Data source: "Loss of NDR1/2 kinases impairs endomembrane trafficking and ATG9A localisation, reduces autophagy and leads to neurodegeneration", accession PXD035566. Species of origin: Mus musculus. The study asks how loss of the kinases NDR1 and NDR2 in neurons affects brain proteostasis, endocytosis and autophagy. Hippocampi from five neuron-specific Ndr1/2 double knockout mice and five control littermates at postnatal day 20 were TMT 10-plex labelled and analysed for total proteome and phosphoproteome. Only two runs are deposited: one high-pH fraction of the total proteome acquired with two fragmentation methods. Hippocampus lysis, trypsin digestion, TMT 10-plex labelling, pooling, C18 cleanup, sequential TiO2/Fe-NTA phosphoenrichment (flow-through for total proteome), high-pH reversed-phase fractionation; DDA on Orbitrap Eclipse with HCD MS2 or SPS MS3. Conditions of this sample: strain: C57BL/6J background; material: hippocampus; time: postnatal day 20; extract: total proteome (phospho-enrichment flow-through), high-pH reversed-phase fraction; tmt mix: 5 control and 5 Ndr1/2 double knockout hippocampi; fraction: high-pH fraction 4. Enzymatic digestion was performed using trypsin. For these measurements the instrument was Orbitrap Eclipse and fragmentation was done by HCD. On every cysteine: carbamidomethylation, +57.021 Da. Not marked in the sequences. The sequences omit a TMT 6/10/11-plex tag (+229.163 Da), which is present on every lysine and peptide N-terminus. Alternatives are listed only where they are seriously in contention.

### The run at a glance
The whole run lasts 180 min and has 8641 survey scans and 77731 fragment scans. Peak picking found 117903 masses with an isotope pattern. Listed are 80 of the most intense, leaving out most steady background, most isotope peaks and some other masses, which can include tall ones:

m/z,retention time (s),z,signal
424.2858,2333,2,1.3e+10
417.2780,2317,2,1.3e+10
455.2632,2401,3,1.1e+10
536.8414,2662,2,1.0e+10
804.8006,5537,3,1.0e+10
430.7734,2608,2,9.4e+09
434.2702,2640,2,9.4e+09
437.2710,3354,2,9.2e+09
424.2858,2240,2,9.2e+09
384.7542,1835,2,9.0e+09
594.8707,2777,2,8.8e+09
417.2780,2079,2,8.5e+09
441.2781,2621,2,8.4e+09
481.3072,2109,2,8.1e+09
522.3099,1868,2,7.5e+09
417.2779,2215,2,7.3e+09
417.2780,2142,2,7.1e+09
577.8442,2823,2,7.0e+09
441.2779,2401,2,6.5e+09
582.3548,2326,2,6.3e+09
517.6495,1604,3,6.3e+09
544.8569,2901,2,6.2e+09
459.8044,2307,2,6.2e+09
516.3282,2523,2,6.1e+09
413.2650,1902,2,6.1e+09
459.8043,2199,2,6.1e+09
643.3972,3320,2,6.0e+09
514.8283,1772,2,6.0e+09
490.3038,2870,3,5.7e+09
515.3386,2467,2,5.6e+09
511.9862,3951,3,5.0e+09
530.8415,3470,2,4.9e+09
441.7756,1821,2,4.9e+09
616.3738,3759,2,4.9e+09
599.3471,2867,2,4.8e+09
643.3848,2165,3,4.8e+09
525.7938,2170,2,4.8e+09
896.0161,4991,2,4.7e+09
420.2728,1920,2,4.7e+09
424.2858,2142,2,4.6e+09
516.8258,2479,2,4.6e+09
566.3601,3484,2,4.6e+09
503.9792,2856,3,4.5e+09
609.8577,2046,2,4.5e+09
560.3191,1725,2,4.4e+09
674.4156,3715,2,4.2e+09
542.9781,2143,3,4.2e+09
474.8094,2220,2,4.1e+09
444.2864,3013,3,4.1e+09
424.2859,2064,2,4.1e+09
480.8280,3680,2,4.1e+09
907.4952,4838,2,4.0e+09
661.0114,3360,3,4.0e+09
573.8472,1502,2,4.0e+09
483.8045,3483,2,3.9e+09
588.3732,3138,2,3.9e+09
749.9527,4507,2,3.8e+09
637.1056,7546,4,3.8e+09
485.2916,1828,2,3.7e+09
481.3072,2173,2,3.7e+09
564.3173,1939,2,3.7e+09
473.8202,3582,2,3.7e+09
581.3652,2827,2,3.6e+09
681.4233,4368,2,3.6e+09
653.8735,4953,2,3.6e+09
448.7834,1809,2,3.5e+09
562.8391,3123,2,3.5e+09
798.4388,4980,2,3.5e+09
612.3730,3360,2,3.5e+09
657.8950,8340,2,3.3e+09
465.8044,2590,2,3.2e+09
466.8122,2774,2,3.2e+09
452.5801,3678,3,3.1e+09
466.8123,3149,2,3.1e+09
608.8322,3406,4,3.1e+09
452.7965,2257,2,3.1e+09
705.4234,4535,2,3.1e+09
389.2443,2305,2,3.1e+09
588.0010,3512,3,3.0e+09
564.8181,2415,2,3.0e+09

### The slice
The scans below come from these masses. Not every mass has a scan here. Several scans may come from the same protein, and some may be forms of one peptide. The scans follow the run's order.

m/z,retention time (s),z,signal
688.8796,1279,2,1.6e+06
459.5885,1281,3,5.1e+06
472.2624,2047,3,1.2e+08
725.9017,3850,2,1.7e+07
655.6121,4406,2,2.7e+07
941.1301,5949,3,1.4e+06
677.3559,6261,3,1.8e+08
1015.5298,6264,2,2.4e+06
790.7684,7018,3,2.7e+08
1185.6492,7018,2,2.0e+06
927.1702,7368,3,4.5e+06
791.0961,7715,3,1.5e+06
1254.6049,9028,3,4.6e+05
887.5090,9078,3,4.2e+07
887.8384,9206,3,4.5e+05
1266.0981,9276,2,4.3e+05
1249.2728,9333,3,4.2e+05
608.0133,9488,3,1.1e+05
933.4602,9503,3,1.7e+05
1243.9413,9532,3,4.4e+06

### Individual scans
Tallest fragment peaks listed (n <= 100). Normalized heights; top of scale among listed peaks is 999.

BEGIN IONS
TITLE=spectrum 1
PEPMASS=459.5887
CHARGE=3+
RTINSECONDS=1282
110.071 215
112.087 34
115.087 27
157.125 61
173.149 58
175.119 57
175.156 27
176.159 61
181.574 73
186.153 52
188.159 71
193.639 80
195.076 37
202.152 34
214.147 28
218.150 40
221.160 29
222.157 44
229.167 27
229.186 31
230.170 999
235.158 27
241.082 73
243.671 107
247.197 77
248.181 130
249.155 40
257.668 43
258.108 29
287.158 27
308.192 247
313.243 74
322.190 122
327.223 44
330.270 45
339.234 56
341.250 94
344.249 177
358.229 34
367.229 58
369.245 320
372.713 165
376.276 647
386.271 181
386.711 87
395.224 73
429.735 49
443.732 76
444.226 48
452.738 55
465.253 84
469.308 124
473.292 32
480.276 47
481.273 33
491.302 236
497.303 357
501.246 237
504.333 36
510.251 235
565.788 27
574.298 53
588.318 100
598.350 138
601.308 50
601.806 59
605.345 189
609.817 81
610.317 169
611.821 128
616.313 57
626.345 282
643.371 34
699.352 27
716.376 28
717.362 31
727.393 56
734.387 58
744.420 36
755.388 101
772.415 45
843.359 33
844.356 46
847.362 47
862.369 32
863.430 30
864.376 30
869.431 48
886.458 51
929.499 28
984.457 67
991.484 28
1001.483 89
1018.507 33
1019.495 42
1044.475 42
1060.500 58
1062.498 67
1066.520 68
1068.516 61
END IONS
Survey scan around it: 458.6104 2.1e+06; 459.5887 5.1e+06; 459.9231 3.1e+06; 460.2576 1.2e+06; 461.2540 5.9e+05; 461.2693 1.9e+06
Peak assignments:
112.087 → R-NH3 immonium
193.639 → b1++
230.170 → whole tag
249.155 → b2-NH3++
257.668 → b2++
322.190 → b3++
376.276 → y1
386.271 → b1
386.711 → b4++
443.732 → b5++
473.292 → y2-H2O
491.302 → y2
497.303 → b2-NH3
501.246 → b6++
588.318 → y3-NH3
605.345 → y3
626.345 → b3-NH3
643.371 → b3
716.376 → y4-H2O
717.362 → y4-NH3
734.387 → y4
744.420 → a4
755.388 → b4-NH3
772.415 → b4
863.430 → y5
869.431 → b5-NH3
886.458 → b5
984.457 → b6-NH3
991.484 → y6
1001.483 → b6
Proposed peptide: RQEENDK, 0.99
Protein: Spectrin alpha chain, non-erythrocytic 1 (Sptan1, P16546)

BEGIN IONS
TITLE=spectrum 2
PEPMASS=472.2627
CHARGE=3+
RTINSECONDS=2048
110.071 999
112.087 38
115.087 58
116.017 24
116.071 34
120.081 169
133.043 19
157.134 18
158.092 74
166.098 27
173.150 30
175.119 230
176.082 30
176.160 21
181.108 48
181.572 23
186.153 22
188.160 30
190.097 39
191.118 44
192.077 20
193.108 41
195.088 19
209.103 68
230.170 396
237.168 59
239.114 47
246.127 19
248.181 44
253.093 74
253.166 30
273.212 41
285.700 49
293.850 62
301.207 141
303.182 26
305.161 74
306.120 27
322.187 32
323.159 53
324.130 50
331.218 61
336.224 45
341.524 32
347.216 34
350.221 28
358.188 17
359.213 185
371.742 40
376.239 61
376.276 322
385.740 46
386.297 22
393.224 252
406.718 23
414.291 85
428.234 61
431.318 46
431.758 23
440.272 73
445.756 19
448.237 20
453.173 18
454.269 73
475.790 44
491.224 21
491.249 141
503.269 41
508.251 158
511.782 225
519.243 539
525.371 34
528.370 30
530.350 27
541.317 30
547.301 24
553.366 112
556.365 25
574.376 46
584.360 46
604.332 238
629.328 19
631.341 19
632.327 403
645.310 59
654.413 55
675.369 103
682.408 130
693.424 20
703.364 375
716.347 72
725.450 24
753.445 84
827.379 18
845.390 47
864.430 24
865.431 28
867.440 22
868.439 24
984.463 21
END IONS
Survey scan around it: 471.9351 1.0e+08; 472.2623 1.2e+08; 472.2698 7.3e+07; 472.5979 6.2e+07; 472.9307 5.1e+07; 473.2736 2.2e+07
Peak assignments:
110.071 → H immonium
112.087 → R-NH3 immonium
120.081 → F immonium
158.092 → y1-NH3
175.119 → y1
181.108 → internal AH-CO
209.103 → internal AH
230.170 → whole tag
253.093 → internal HD
273.212 → a1
285.700 → b3++
301.207 → b1
305.161 → y2-NH3
322.187 → y2
323.159 → y5++
324.130 → internal AHD
350.221 → b4++
385.740 → b5++
386.297 → a2
393.224 → y3
414.291 → b2
445.756 → b6-NH3++
453.173 → internal EAHD
454.269 → b6++
491.224 → y4-NH3
503.269 → b7-NH3++
508.251 → y4
511.782 → b7++
547.301 → b8++
553.366 → b3-NH3
645.310 → y5
682.408 → b4-NH3
716.347 → y6
753.445 → b5-NH3
827.379 → y7-H2O
845.390 → y7
984.463 → y8-NH3
Proposed peptide: ALREAHDAFR, 0.99
Protein: Spectrin alpha chain, non-erythrocytic 1 (Sptan1, P16546)

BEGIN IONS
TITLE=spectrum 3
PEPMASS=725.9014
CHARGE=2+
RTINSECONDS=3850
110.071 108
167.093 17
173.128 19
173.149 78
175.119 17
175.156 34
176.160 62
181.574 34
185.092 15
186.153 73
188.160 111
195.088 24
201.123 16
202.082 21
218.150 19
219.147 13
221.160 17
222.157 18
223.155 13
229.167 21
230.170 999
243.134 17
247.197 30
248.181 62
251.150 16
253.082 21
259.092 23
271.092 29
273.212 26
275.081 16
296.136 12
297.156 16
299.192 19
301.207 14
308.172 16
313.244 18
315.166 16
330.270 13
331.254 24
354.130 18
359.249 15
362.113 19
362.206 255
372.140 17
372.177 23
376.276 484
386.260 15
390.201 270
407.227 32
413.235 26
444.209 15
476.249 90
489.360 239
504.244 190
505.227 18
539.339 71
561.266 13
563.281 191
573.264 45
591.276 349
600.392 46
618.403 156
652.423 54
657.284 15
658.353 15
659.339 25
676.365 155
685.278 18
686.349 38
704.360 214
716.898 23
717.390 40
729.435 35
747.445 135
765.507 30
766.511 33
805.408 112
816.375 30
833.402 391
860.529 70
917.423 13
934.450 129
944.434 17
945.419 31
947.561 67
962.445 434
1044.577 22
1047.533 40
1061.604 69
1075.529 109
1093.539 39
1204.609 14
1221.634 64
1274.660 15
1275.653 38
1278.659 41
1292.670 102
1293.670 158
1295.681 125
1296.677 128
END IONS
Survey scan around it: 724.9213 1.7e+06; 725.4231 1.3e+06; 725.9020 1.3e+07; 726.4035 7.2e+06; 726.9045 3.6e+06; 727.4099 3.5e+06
Peak assignments:
173.128 → internal SL-CO
201.123 → internal SL
202.082 → internal NS
230.170 → whole tag
243.134 → internal LE
259.092 → internal EE
297.156 → internal NSL-H2O
315.166 → internal NSL
359.249 → y1-NH3
362.206 → a1
372.177 → internal LEE
376.276 → y1
390.201 → b1
444.209 → internal NSLE
476.249 → a2
489.360 → y2
504.244 → b2
563.281 → a3
573.264 → b3-H2O
591.276 → b3
600.392 → y3-H2O
618.403 → y3
676.365 → a4
686.349 → b4-H2O
704.360 → b4
716.898 → parent-H2O++
717.390 → parent-NH3++
729.435 → y4-H2O
747.445 → y4
805.408 → a5
816.375 → b5-NH3
833.402 → b5
860.529 → y5
934.450 → a6
944.434 → b6-H2O
945.419 → b6-NH3
947.561 → y6
962.445 → b6
1044.577 → y7-NH3
1047.533 → a7
1061.604 → y7
1075.529 → b7
Proposed peptide: CNSLEEIK, 0.99
Protein: Spectrin alpha chain, non-erythrocytic 1 (Sptan1, P16546)

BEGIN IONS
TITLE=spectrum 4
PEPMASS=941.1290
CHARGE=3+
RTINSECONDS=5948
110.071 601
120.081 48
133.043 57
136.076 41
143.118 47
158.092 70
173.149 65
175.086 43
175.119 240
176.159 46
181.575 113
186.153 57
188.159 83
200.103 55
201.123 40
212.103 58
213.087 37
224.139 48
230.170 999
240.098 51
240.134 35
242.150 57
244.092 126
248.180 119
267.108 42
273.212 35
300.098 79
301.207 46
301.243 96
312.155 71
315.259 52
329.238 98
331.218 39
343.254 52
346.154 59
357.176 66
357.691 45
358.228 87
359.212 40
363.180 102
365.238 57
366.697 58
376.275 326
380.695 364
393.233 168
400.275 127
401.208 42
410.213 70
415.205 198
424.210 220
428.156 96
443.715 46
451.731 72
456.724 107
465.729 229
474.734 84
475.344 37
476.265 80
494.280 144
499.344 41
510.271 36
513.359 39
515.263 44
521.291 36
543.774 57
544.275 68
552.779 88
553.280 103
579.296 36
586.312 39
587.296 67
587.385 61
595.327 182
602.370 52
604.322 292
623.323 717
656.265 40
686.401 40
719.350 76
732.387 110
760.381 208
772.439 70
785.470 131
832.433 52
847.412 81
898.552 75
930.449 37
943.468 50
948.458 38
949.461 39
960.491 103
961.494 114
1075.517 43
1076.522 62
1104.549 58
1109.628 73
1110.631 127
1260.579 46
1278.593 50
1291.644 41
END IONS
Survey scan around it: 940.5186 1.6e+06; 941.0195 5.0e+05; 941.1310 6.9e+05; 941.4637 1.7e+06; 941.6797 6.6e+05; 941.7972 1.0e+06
Peak assignments:
110.071 → H immonium
136.076 → Y immonium
158.092 → y1-NH3
175.119 → y1
200.103 → internal AQ
201.123 → internal TV
230.170 → whole tag
242.150 → internal QL
244.092 → internal DQ
267.108 → internal EH
346.154 → y3-NH3
357.176 → internal DQL
363.180 → y3
365.238 → a1
380.695 → b4++
393.233 → b1
415.205 → b5-H2O++
424.210 → b5++
465.729 → b6-H2O++
474.734 → b6++
476.265 → y4
494.280 → b2
515.263 → b7-H2O++
543.774 → b8-H2O++
544.275 → b8-H2O++ isotope
552.779 → b8++
553.280 → b8++ isotope
587.296 → y5-NH3
595.327 → a3
604.322 → y5
623.323 → b3
719.350 → y6
732.387 → a4
760.381 → b4
832.433 → y7
847.412 → b5
930.449 → b6-H2O
943.468 → y8-NH3
948.458 → b6
949.461 → b6 isotope
960.491 → y8
961.494 → y8 isotope
1075.517 → y9
1104.549 → b8
Proposed peptide: YTEHSTVGLAQQW(ox)DQLDQLGMR, 0.99
Protein: Spectrin alpha chain, non-erythrocytic 1 (Sptan1, P16546)

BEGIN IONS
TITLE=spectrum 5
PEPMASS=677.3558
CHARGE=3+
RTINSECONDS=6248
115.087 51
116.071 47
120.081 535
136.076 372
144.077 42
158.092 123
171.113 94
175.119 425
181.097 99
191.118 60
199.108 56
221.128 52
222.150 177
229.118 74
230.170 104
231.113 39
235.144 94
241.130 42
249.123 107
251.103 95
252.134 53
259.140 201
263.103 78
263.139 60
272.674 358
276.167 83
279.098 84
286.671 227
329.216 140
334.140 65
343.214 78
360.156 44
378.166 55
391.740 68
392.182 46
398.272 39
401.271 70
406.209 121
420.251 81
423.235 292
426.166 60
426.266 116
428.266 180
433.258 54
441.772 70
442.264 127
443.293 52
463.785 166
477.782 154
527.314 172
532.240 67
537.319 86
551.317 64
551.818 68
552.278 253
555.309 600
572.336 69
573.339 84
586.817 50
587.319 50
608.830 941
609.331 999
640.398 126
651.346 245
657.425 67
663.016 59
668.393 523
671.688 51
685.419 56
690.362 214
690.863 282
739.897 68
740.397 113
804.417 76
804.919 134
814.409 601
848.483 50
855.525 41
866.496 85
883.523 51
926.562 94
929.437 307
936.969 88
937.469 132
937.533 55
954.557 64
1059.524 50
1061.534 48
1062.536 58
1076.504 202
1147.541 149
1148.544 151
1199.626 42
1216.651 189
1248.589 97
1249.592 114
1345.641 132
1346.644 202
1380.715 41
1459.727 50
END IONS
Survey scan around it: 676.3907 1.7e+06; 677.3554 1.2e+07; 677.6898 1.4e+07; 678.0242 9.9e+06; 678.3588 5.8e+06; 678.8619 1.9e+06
Peak assignments:
120.081 → F immonium
136.076 → Y immonium
158.092 → y1-NH3
171.113 → internal PT-CO
175.119 → y1
181.097 → internal PT-H2O
199.108 → internal PT
221.128 → internal FT-CO
222.150 → b2++
229.118 → internal VE
230.170 → whole tag
231.113 → internal FT-H2O
235.144 → internal YV-CO
249.123 → internal FT
251.103 → internal DY-CO
259.140 → y2-NH3
263.103 → internal FD
263.139 → internal YV
276.167 → y2
279.098 → internal DY
286.671 → b3++
334.140 → internal AFD
343.214 → b4++
378.166 → internal DYV
391.740 → b5++
392.182 → internal YVE
406.209 → y3-NH3
423.235 → y3
426.166 → internal FDY
426.266 → b2-NH3
433.258 → b6-H2O++
442.264 → b6++
443.293 → b2
477.782 → b7++
532.240 → internal PTAFD
551.317 → b8++
551.818 → b8++ isotope
552.278 → y4
555.309 → b3-NH3
572.336 → b3
608.830 → b9++
609.331 → b9++ isotope
651.346 → y5
657.425 → a4
668.393 → b4-NH3
671.688 → parent-NH3+++
685.419 → b4
690.362 → b10++
690.863 → b10++ isotope
739.897 → b11++
740.397 → b11++ isotope
804.417 → b12++
804.919 → b12++ isotope
814.409 → y6
855.525 → a6
866.496 → b6-NH3
883.523 → b6
926.562 → a7
929.437 → y7
937.533 → b7-NH3
954.557 → b7
1076.504 → y8
1147.541 → y9
1148.544 → y9 isotope
1199.626 → b9-NH3
1216.651 → b9
1248.589 → y10
1249.592 → y10 isotope
1345.641 → y11
1346.644 → y11 isotope
Proposed peptide: GRELPTAFDYVEFTR, 0.99
Protein: Spectrin alpha chain, non-erythrocytic 1 (Sptan1, P16546)

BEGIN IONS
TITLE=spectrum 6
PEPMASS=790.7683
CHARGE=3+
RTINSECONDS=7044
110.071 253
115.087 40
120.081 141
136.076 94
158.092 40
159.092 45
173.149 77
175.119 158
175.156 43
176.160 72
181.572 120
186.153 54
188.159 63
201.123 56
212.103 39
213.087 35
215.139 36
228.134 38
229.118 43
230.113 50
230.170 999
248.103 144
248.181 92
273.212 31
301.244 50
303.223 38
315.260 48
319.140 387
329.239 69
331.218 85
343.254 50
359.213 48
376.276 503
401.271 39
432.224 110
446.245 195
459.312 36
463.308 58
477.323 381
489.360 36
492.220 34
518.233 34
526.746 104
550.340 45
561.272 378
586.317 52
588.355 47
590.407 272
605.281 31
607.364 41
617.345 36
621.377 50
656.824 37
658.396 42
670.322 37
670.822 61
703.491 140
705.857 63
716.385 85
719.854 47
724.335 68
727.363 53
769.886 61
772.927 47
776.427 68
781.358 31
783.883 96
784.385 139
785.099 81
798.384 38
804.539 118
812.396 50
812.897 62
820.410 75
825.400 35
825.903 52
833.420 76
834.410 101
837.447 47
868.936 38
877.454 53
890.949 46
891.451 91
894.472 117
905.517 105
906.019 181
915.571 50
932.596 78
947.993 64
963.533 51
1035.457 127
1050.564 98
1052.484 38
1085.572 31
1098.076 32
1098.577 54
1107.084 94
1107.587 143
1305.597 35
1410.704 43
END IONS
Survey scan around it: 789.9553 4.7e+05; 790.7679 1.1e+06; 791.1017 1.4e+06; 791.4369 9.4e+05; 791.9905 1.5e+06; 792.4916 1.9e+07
Peak assignments:
136.076 → Y immonium
230.170 → whole tag
303.223 → a1
331.218 → b1
376.276 → y1
446.245 → b2
459.312 → y2-H2O
477.323 → y2
492.220 → internal DYGR
518.233 → b7-NH3++
526.746 → b7++
561.272 → b3
590.407 → y3
670.322 → b10++
670.822 → b10++ isotope
703.491 → y4
719.854 → b11++
724.335 → b4
781.358 → b5
783.883 → b12++
784.385 → b12++ isotope
785.099 → parent-NH3+++
804.539 → y5
825.400 → b13-H2O++
825.903 → b13-H2O++ isotope
834.410 → b13++
890.949 → b14++
891.451 → b14++ isotope
905.517 → y14++
906.019 → y14++ isotope
915.571 → y6-NH3
932.596 → y6
1035.457 → b7-NH3
1052.484 → b7
Proposed peptide: TDDYGRDLSSVQTLLTK, 0.99
Protein: Spectrin alpha chain, non-erythrocytic 1 (Sptan1, P16546)

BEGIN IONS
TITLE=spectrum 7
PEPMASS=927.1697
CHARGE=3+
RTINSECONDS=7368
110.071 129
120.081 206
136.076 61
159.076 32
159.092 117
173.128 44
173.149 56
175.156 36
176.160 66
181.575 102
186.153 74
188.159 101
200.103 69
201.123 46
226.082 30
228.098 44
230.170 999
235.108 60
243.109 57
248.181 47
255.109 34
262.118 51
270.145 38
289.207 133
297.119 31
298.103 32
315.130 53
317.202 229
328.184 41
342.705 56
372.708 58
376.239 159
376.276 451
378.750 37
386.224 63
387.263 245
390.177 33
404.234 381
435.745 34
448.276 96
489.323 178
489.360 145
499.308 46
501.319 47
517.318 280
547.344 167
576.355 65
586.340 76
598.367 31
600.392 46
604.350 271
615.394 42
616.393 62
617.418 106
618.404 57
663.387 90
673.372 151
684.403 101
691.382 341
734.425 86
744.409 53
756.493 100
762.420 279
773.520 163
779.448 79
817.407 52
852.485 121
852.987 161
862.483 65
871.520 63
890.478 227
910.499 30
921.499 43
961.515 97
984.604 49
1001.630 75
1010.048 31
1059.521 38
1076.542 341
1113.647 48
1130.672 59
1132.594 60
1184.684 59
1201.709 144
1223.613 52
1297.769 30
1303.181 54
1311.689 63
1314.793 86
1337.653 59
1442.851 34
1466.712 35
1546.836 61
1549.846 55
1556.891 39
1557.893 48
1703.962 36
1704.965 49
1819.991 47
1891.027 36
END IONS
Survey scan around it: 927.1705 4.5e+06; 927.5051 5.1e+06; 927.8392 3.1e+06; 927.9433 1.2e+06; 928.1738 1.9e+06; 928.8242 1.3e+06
Peak assignments:
120.081 → F immonium
159.076 → internal SA
173.128 → internal SL-CO
200.103 → internal AQ
201.123 → internal SL
230.170 → whole tag
243.109 → internal NQ
262.118 → internal FN
289.207 → a1
315.130 → internal QAD
317.202 → b1
376.239 → a2
376.276 → y1
378.750 → y4-NH3++
386.224 → b2-H2O
387.263 → y4++
390.177 → internal FNQ
404.234 → b2
489.323 → a3
489.360 → y2
499.308 → b3-H2O
501.319 → y6++
517.318 → b3
576.355 → a4
586.340 → b4-H2O
600.392 → y3-NH3
604.350 → b4
617.418 → y3
663.387 → a5
673.372 → b5-H2O
691.382 → b5
734.425 → a6
744.409 → b6-H2O
756.493 → y4-NH3
762.420 → b6
773.520 → y4
852.485 → y12++
852.987 → y12++ isotope
862.483 → a7
871.520 → y5-NH3
890.478 → b7
921.499 → parent-NH3+++
961.515 → b8
984.604 → y6-NH3
1001.630 → y6
1059.521 → b9-NH3
1076.542 → b9
1113.647 → y7-NH3
1130.672 → y7
1184.684 → y8-NH3
1201.709 → y8
1223.613 → b10
1297.769 → y9-NH3
1314.793 → y9
1337.653 → b11
1442.851 → y10
1556.891 → y11
1557.893 → y11 isotope
1703.962 → y12
1704.965 → y12 isotope
Proposed peptide: SSLSSAQADFNQLAELDRQIK, 0.99
Protein: Spectrin alpha chain, non-erythrocytic 1 (Sptan1, P16546)

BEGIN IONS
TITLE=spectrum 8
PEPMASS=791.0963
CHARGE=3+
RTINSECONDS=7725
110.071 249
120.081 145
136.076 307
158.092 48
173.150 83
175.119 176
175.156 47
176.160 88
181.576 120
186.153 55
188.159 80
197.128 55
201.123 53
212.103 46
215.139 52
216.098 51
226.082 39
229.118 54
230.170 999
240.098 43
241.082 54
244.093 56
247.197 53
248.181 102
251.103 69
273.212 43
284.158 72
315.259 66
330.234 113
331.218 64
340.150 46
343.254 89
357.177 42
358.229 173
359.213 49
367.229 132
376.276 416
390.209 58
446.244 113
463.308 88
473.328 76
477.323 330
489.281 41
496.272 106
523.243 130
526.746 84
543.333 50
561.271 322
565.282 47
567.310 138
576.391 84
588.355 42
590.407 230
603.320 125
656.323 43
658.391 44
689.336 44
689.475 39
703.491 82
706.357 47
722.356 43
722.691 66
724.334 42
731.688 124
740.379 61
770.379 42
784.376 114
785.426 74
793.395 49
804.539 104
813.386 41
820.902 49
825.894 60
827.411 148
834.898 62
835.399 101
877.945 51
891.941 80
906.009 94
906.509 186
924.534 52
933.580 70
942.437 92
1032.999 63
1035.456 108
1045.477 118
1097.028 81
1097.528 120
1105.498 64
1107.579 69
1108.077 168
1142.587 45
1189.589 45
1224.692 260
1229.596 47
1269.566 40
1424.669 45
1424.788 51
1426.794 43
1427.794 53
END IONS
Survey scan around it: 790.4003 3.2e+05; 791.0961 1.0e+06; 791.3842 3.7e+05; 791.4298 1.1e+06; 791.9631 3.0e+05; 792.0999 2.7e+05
Relative to scan 6, the neutral mass is about 0.98 Da heavier. The peaks in common include scan 6's b3, b4, b7++, y1, y2, y3, y4 and y5. Shifted by that mass, divided by the ion's charge: that scan's b12++ to 784.376, b13++ to 834.898, y6 to 933.580, y14++ to 906.009.
Peak assignments:
136.076 → Y immonium
230.170 → whole tag
331.218 → b1
376.276 → y1
446.244 → b2
477.323 → y2
526.746 → b7++
561.271 → b3
590.407 → y3
703.491 → y4
724.334 → b4
784.376 → b12++
785.426 → parent-NH3+++
804.539 → y5
825.894 → b13-H2O++
834.898 → b13++
835.399 → b13++ isotope
906.009 → y14++
906.509 → y14++ isotope
933.580 → y6
1035.456 → b7-NH3
Proposed peptide: TDDYGRDLSSVQ(deam)TLLTK, 0.98
Protein: Spectrin alpha chain, non-erythrocytic 1 (Sptan1, P16546)

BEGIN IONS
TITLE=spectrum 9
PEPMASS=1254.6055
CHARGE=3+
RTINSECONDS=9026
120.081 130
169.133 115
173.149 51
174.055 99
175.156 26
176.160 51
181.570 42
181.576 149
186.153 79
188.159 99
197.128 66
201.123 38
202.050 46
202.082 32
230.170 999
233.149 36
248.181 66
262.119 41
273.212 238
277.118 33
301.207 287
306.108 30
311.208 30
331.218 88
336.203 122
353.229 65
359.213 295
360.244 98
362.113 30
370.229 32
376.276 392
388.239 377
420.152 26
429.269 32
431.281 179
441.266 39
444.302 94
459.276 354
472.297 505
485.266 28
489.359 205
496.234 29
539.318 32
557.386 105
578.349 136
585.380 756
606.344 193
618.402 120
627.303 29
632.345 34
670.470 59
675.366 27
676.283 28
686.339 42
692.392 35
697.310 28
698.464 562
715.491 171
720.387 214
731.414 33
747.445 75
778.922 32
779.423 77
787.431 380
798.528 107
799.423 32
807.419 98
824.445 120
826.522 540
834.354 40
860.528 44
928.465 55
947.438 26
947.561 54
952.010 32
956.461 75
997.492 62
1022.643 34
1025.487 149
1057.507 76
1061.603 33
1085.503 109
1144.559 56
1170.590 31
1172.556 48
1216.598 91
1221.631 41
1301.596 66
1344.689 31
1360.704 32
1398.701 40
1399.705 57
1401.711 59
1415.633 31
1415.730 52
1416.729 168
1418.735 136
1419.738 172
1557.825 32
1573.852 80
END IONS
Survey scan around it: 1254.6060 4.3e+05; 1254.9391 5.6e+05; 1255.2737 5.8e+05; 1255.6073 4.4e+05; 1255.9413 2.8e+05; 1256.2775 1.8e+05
Against scan 3, the neutral mass is about 2311.01 Da heavier. The peaks in common include scan 3's y1, y2, y3, y4, y5, y6 and y7.
Peak assignments:
120.081 → F immonium
230.170 → whole tag
273.212 → a1
301.207 → b1
353.229 → internal PVR
360.244 → a2
362.113 → internal CNS
370.229 → b2-H2O
376.276 → y1
388.239 → b2
420.152 → internal NSW(diox)
431.281 → a3
441.266 → b3-H2O
459.276 → b3
489.359 → y2
578.349 → a4
606.344 → b4
618.402 → y3
627.303 → internal PVRCN
692.392 → a5
720.387 → b5
747.445 → y4
778.922 → y11-NH3++
779.423 → a6
787.431 → y11++
807.419 → b6
860.528 → y5
947.561 → y6
952.010 → y14++
997.492 → a7
1025.487 → b7
1061.603 → y7
1144.559 → a8
1172.556 → b8
1221.631 → y8
1301.596 → b9
1360.704 → y9-NH3
1415.633 → b10
1573.852 → y11
Proposed peptide: ASAFNSW(diox)FENAEEDLTDPVRCNSLEEIK, 0.90
Protein: Spectrin alpha chain, non-erythrocytic 1 (Sptan1, P16546)

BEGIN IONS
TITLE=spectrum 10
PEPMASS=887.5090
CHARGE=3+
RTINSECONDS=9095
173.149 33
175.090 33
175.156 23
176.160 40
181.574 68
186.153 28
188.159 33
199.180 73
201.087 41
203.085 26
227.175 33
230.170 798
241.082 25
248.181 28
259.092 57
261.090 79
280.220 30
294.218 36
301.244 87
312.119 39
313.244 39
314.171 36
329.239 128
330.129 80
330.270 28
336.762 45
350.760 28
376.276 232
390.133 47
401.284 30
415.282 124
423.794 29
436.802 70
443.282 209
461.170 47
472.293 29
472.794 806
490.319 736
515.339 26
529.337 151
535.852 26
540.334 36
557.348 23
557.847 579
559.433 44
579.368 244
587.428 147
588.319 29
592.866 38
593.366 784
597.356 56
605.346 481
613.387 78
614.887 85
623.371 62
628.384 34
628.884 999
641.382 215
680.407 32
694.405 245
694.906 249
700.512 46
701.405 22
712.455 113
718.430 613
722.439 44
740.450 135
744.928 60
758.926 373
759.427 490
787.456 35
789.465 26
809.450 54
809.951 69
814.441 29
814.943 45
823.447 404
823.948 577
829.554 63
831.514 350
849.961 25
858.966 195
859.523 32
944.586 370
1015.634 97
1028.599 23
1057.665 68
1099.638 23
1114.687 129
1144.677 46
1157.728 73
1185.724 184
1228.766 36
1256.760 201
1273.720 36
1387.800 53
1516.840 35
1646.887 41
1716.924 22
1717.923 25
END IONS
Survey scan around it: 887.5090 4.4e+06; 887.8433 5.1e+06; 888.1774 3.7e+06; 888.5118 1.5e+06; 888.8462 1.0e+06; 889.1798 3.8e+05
Peak assignments:
175.090 → internal AM-CO
199.180 → internal LI-CO
201.087 → internal EA
203.085 → internal AM
227.175 → internal LI
230.170 → whole tag
241.082 → internal EE-H2O
259.092 → internal EE
261.090 → internal ME
294.218 → b1++
312.119 → internal EEA-H2O
314.171 → internal EAL
330.129 → internal EEA
350.760 → b2++
376.276 → y1
390.133 → internal MEE
415.282 → b3++
461.170 → internal AMEE
472.794 → b4++
490.319 → y2
529.337 → b5++
557.847 → b6++
559.433 → a1
587.428 → b1
588.319 → y3-NH3
593.366 → b7++
605.346 → y3
628.884 → b8++
694.405 → b9++
694.906 → b9++ isotope
700.512 → b2
701.405 → y4-NH3
718.430 → y4
758.926 → b10++
759.427 → b10++ isotope
814.441 → b11-H2O++
814.943 → b11-H2O++ isotope
823.447 → b11++
823.948 → b11++ isotope
829.554 → b3
831.514 → y5
849.961 → b12-H2O++
858.966 → b12++
944.586 → b4
1015.634 → y7
1028.599 → b15++
1057.665 → b5
1114.687 → b6
1144.677 → y8
1157.728 → a7
1185.724 → b7
1228.766 → a8
1256.760 → b8
1273.720 → y9
1387.800 → b9
1516.840 → b10
1716.924 → b12
1717.923 → b12 isotope
Proposed peptide: KIEDLGAAMEEALILDNK, 0.99
Protein: Spectrin alpha chain, non-erythrocytic 1 (Sptan1, P16546)

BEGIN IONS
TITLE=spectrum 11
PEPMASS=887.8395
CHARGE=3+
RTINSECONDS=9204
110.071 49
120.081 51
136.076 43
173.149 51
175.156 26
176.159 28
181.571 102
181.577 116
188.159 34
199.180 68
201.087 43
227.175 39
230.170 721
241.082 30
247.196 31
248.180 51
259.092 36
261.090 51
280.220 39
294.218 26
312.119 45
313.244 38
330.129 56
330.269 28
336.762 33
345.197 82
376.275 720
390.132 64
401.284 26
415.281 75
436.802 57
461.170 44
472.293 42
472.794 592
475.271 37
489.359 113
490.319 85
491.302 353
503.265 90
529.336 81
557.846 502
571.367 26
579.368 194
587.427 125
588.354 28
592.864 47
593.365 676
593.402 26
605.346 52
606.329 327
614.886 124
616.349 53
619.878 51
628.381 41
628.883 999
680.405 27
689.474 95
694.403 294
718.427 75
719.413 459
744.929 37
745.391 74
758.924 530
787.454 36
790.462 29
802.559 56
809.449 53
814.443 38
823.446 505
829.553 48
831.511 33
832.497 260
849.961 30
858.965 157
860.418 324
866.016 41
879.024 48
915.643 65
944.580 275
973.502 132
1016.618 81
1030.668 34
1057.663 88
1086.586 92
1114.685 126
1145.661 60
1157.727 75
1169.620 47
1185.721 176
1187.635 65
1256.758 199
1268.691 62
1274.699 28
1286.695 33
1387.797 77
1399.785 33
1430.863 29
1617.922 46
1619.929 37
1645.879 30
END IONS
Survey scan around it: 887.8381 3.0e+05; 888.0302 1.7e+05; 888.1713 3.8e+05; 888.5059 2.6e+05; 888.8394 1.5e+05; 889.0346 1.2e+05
Relative to scan 10, the neutral mass is about 0.99 Da heavier. Shared peaks include scan 10's b8, b8++, b9, b9++, b10++, b11++, b12++ and y1. Shifted by that mass: scan 10's y2 to 491.302, y3 to 606.329, y4 to 719.413, y5 to 832.497, y7 to 1016.618.
Peak assignments:
199.180 → internal LI-CO
201.087 → internal EA
227.175 → internal LI
230.170 → whole tag
241.082 → internal EE-H2O
259.092 → internal EE
261.090 → internal ME
294.218 → b1++
312.119 → internal EEA-H2O
330.129 → internal EEA
376.275 → y1
390.132 → internal MEE
415.281 → b3++
461.170 → internal AMEE
472.794 → b4++
491.302 → y2
529.336 → b5++
557.846 → b6++
587.427 → b1
593.365 → b7++
606.329 → y3
619.878 → b8-H2O++
628.883 → b8++
694.403 → b9++
719.413 → y4
758.924 → b10++
814.443 → b11-H2O++
823.446 → b11++
829.553 → b3
832.497 → y5
849.961 → b12-H2O++
858.965 → b12++
944.580 → b4
1016.618 → y7
1057.663 → b5
1114.685 → b6
1145.661 → y8
1157.727 → a7
1185.721 → b7
1256.758 → b8
1274.699 → y9
1387.797 → b9
1645.879 → b11
Proposed peptide: KIEDLGAAMEEALILDN(deam)K, 0.99
Protein: Spectrin alpha chain, non-erythrocytic 1 (Sptan1, P16546)

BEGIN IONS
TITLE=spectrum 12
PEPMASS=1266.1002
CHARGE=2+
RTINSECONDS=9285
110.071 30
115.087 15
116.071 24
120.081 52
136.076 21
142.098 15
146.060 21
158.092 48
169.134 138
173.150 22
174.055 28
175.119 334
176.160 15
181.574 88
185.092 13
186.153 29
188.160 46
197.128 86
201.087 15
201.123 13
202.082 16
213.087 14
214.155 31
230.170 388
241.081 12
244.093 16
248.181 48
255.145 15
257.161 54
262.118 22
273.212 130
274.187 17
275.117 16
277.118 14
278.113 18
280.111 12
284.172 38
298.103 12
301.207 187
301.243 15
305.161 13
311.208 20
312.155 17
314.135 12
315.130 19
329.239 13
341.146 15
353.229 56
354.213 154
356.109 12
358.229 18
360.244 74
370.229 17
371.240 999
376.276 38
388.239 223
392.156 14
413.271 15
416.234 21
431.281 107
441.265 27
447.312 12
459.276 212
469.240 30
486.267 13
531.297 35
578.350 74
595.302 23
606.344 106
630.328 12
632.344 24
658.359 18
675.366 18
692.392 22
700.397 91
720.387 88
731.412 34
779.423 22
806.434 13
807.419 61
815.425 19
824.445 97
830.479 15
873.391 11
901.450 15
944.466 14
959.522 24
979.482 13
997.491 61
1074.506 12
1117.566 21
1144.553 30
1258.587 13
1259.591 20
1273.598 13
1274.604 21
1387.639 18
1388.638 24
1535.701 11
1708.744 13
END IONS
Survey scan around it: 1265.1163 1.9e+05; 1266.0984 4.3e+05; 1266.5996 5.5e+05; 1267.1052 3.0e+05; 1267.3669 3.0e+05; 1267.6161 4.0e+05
Relative to scan 9, this peptide measures about 1230.61 Da lighter. The peaks in common include scan 9's b1, b2, b3, b4, b5 and b6.
Peak assignments:
120.081 → F immonium
158.092 → y1-NH3
169.134 → internal PV-CO
175.119 → y1
185.092 → internal DP-CO
197.128 → internal PV
201.087 → internal AE
202.082 → internal NS
213.087 → internal DP
230.170 → whole tag
244.093 → internal EN
257.161 → y2-NH3
262.118 → internal FN
273.212 → a1
274.187 → y2
277.118 → internal FE
278.113 → internal SW(kyn)
301.207 → b1
312.155 → internal DPV
314.135 → internal TDP
315.130 → internal ENA
353.229 → y3-H2O
354.213 → y3-NH3
360.244 → a2
370.229 → b2-H2O
371.240 → y3
388.239 → b2
392.156 → internal NSW(kyn)
431.281 → a3
441.265 → b3-H2O
459.276 → b3
469.240 → y4-NH3
486.267 → y4
578.350 → a4
606.344 → b4
692.392 → a5
700.397 → y6
720.387 → b5
779.423 → a6
807.419 → b6
815.425 → y7
944.466 → y8
979.482 → b7-H2O
997.491 → b7
1144.553 → b8
1258.587 → y11
1273.598 → b9
1387.639 → b10
1388.638 → b10 isotope
Proposed peptide: ASAFNSW(kyn)FENAEEDLTDPVR, 0.90
Protein: Spectrin alpha chain, non-erythrocytic 1 (Sptan1, P16546)

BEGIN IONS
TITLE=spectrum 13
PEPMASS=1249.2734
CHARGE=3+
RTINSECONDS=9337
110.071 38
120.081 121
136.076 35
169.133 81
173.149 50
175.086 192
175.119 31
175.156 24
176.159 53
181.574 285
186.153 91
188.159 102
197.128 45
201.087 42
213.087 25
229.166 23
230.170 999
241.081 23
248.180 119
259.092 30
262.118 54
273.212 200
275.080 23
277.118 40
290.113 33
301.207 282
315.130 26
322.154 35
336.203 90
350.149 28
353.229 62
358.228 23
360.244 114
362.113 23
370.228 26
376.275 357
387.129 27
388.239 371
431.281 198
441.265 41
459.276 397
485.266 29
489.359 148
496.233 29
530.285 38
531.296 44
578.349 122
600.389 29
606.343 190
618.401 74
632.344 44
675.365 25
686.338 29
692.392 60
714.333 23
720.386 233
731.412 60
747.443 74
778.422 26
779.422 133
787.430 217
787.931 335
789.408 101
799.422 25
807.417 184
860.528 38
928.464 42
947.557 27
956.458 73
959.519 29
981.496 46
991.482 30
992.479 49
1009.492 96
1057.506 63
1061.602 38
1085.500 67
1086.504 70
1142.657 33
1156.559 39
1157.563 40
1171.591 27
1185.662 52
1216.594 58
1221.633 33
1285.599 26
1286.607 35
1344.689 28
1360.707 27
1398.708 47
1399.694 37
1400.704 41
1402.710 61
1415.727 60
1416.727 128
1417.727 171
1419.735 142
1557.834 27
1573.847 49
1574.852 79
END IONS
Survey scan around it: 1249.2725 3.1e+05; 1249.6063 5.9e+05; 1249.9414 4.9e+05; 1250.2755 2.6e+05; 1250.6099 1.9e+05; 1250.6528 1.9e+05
Against scan 9, this peptide measures about 16.00 Da lighter. Shared peaks include scan 9's y3, y4, y5, y6, y7, y8, y11 and y11++. Moved by the same mass: that scan's b7 to 1009.492, b8 to 1156.559, b9 to 1285.599.
Peak assignments:
120.081 → F immonium
169.133 → internal PV-CO
197.128 → internal PV
201.087 → internal AE
213.087 → internal DP
230.170 → whole tag
241.081 → internal EE-H2O
259.092 → internal EE
262.118 → internal FN
273.212 → a1
275.080 → internal CN
277.118 → internal FE
290.113 → internal SW(ox)
301.207 → b1
315.130 → internal ENA
322.154 → internal W(ox)F-CO
350.149 → internal W(ox)F
353.229 → internal PVR
360.244 → a2
362.113 → internal CNS
370.228 → b2-H2O
376.275 → y1
388.239 → b2
431.281 → a3
441.265 → b3-H2O
459.276 → b3
489.359 → y2
578.349 → a4
600.389 → y3-H2O
606.343 → b4
618.401 → y3
692.392 → a5
714.333 → internal PVRCNS
720.386 → b5
747.443 → y4
778.422 → y11-H2O++
779.422 → a6
787.430 → y11++
787.931 → y11++ isotope
789.408 → b6-H2O
807.417 → b6
860.528 → y5
947.557 → y6
981.496 → a7
991.482 → b7-H2O
1009.492 → b7
1061.602 → y7
1156.559 → b8
1157.563 → b8 isotope
1221.633 → y8
1285.599 → b9
1286.607 → b9 isotope
1360.707 → y9-NH3
1573.847 → y11
1574.852 → y11 isotope
Proposed peptide: ASAFNSW(ox)FENAEEDLTDPVRCNSLEEIK, 0.90
Protein: Spectrin alpha chain, non-erythrocytic 1 (Sptan1, P16546)

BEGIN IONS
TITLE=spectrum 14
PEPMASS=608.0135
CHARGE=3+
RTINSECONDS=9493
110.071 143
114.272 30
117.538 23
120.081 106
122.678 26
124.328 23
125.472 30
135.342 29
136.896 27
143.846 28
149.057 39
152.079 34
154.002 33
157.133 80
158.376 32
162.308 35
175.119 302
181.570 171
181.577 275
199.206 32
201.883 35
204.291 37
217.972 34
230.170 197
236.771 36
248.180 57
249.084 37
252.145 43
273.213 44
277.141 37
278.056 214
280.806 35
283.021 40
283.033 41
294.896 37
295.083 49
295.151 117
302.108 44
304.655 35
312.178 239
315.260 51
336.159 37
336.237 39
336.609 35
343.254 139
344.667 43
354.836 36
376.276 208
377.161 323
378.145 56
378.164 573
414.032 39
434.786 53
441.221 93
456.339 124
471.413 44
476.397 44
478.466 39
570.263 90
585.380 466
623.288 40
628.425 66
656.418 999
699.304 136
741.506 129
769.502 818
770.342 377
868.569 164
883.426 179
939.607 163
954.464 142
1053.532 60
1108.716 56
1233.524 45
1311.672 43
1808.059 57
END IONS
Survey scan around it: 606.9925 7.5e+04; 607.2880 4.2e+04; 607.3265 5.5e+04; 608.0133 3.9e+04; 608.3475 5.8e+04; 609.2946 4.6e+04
Peak assignments:
110.071 → H immonium
175.119 → y1
230.170 → whole tag
295.151 → y2-NH3
312.178 → y2
315.260 → a1
343.254 → b1
377.161 → y6-NH3++
441.221 → y3
456.339 → b2
570.263 → y4
585.380 → b3
628.425 → a4
656.418 → b4
699.304 → y5
741.506 → a5
769.502 → b5
770.342 → y6
868.569 → b6
883.426 → y7
939.607 → b7
954.464 → y8
1053.532 → y9
Proposed peptide: LLEALVAIAEEEHR, 0.99
Protein: HEAT repeat-containing protein 5A (Heatr5a, Q5PRF0)

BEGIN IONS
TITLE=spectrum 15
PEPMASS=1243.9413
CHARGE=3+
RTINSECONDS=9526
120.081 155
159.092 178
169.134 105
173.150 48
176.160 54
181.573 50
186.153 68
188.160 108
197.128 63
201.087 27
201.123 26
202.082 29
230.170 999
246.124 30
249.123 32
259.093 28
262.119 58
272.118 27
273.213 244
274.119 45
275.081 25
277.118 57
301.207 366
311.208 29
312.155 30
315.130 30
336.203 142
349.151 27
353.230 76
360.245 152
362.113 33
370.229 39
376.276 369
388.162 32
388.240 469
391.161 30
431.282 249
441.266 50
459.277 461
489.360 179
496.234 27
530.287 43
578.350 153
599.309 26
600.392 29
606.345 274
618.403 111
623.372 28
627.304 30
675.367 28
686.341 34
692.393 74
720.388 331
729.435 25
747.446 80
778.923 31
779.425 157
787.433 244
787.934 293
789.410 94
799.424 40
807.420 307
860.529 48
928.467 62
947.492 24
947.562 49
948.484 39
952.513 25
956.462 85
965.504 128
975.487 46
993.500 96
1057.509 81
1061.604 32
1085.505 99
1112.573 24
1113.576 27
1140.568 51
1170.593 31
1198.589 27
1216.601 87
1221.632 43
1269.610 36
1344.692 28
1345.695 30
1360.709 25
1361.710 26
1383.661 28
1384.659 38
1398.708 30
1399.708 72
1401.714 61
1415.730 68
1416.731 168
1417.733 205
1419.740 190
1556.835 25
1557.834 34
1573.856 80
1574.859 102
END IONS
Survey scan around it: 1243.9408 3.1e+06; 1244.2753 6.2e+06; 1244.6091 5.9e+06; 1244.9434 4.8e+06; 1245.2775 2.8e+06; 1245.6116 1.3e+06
Compared with scan 13, this peptide measures about 16.00 Da lighter. The peaks in common include that scan's y3, y4, y5, y6, y7, y8, y11 and y11++. Moved by the same mass: that scan's b7 to 993.500, b8 to 1140.568, b9 to 1269.610.
Peak assignments:
120.081 → F immonium
159.092 → W immonium
169.134 → internal PV-CO
197.128 → internal PV
201.087 → internal AE
201.123 → internal SL
202.082 → internal NS
230.170 → whole tag
246.124 → internal SW-CO
249.123 → internal FE-CO
259.093 → internal EE
262.119 → internal FN
273.213 → a1
274.119 → internal SW
275.081 → internal CN
277.118 → internal FE
301.207 → b1
312.155 → internal DPV
315.130 → internal ENA
349.151 → internal FNS
353.230 → internal PVR
360.245 → a2
362.113 → internal CNS
370.229 → b2-H2O
376.276 → y1
388.162 → internal NSW
388.240 → b2
391.161 → internal FEN
431.282 → a3
441.266 → b3-H2O
459.277 → b3
489.360 → y2
578.350 → a4
600.392 → y3-H2O
606.345 → b4
618.403 → y3
627.304 → internal PVRCN
692.393 → a5
720.388 → b5
729.435 → y4-H2O
747.446 → y4
778.923 → y11-NH3++
779.425 → a6
787.433 → y11++
787.934 → y11++ isotope
789.410 → b6-H2O
807.420 → b6
860.529 → y5
947.562 → y6
965.504 → a7
975.487 → b7-H2O
993.500 → b7
1061.604 → y7
1112.573 → a8
1113.576 → a8 isotope
1140.568 → b8
1221.632 → y8
1269.610 → b9
1360.709 → y9-NH3
1361.710 → y9-NH3 isotope
1383.661 → b10
1384.659 → b10 isotope
1556.835 → y11-NH3
1557.834 → y11-NH3 isotope
1573.856 → y11
1574.859 → y11 isotope
Proposed peptide: ASAFNSWFENAEEDLTDPVRCNSLEEIK, 0.99
Protein: Spectrin alpha chain, non-erythrocytic 1 (Sptan1, P16546)

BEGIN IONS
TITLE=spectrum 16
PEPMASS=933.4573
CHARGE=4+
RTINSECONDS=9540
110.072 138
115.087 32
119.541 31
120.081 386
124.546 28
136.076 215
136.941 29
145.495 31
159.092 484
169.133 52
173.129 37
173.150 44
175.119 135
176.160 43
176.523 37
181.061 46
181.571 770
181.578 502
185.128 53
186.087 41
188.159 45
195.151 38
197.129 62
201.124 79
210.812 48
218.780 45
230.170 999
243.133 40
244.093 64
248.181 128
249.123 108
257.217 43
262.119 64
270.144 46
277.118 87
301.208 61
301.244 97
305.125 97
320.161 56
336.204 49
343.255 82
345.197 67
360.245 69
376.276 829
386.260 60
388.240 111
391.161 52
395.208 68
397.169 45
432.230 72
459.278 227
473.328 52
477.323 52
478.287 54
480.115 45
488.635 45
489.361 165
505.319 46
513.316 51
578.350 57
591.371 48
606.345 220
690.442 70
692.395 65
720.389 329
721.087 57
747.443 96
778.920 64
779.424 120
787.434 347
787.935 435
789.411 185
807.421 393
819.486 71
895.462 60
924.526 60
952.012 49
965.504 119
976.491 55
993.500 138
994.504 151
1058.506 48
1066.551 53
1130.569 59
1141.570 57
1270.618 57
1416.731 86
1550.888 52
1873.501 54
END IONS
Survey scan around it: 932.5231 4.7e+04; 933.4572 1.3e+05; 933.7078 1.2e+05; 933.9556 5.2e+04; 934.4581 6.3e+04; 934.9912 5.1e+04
Peak assignments:
120.081 → F immonium
159.092 → W immonium
230.170 → whole tag
301.208 → b1
360.245 → a2
376.276 → y1
388.240 → b2
391.161 → internal FEN
459.278 → b3
489.361 → y2
578.350 → a4
606.345 → b4
692.395 → a5
720.389 → b5
747.443 → y4
778.920 → y11-NH3++
779.424 → a6
787.434 → y11++
787.935 → y11++ isotope
789.411 → b6-H2O
807.421 → b6
952.012 → y14++
965.504 → a7
993.500 → b7
994.504 → b7 isotope
Proposed peptide: ASAFNSWFENAEEDLTDPVRCNSLEEIK picked at isotope +1, 0.90
Protein: Spectrin alpha chain, non-erythrocytic 1 (Sptan1, P16546)

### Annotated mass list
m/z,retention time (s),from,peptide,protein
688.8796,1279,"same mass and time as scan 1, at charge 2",RQEENDK,Sptan1
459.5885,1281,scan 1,RQEENDK,Sptan1
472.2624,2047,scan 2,ALREAHDAFR,Sptan1
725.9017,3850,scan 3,CNSLEEIK,Sptan1
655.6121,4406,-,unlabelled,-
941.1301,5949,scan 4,YTEHSTVGLAQQW(ox)DQLDQLGMR,Sptan1
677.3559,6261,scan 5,GRELPTAFDYVEFTR,Sptan1
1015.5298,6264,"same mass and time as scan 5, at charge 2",GRELPTAFDYVEFTR,Sptan1
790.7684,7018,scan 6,TDDYGRDLSSVQTLLTK,Sptan1
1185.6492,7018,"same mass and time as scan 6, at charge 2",TDDYGRDLSSVQTLLTK,Sptan1
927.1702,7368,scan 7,SSLSSAQADFNQLAELDRQIK,Sptan1
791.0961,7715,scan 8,TDDYGRDLSSVQ(deam)TLLTK,Sptan1
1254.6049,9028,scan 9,ASAFNSW(diox)FENAEEDLTDPVRCNSLEEIK,Sptan1
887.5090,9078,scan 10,KIEDLGAAMEEALILDNK,Sptan1
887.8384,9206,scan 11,KIEDLGAAMEEALILDN(deam)K,Sptan1
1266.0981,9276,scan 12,ASAFNSW(kyn)FENAEEDLTDPVR,Sptan1
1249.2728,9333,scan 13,ASAFNSW(ox)FENAEEDLTDPVRCNSLEEIK,Sptan1
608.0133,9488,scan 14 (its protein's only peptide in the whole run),LLEALVAIAEEEHR,Heatr5a (rests on one peptide)
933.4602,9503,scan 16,ASAFNSWFENAEEDLTDPVRCNSLEEIK picked at isotope +1,Sptan1
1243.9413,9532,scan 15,ASAFNSWFENAEEDLTDPVRCNSLEEIK,Sptan1

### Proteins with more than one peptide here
- Scans 1, 2, 3, 4, 5, 6, 7, 8, 9, 10, 11, 12, 13, 15 and 16: 10 peptides of Spectrin alpha chain, non-erythrocytic 1 (Sptan1, P16546). These scans cover residues 2001-2017, 2100-2158, 2199-2205, 2264-2303 and 2453-2467 of its 2472 residues.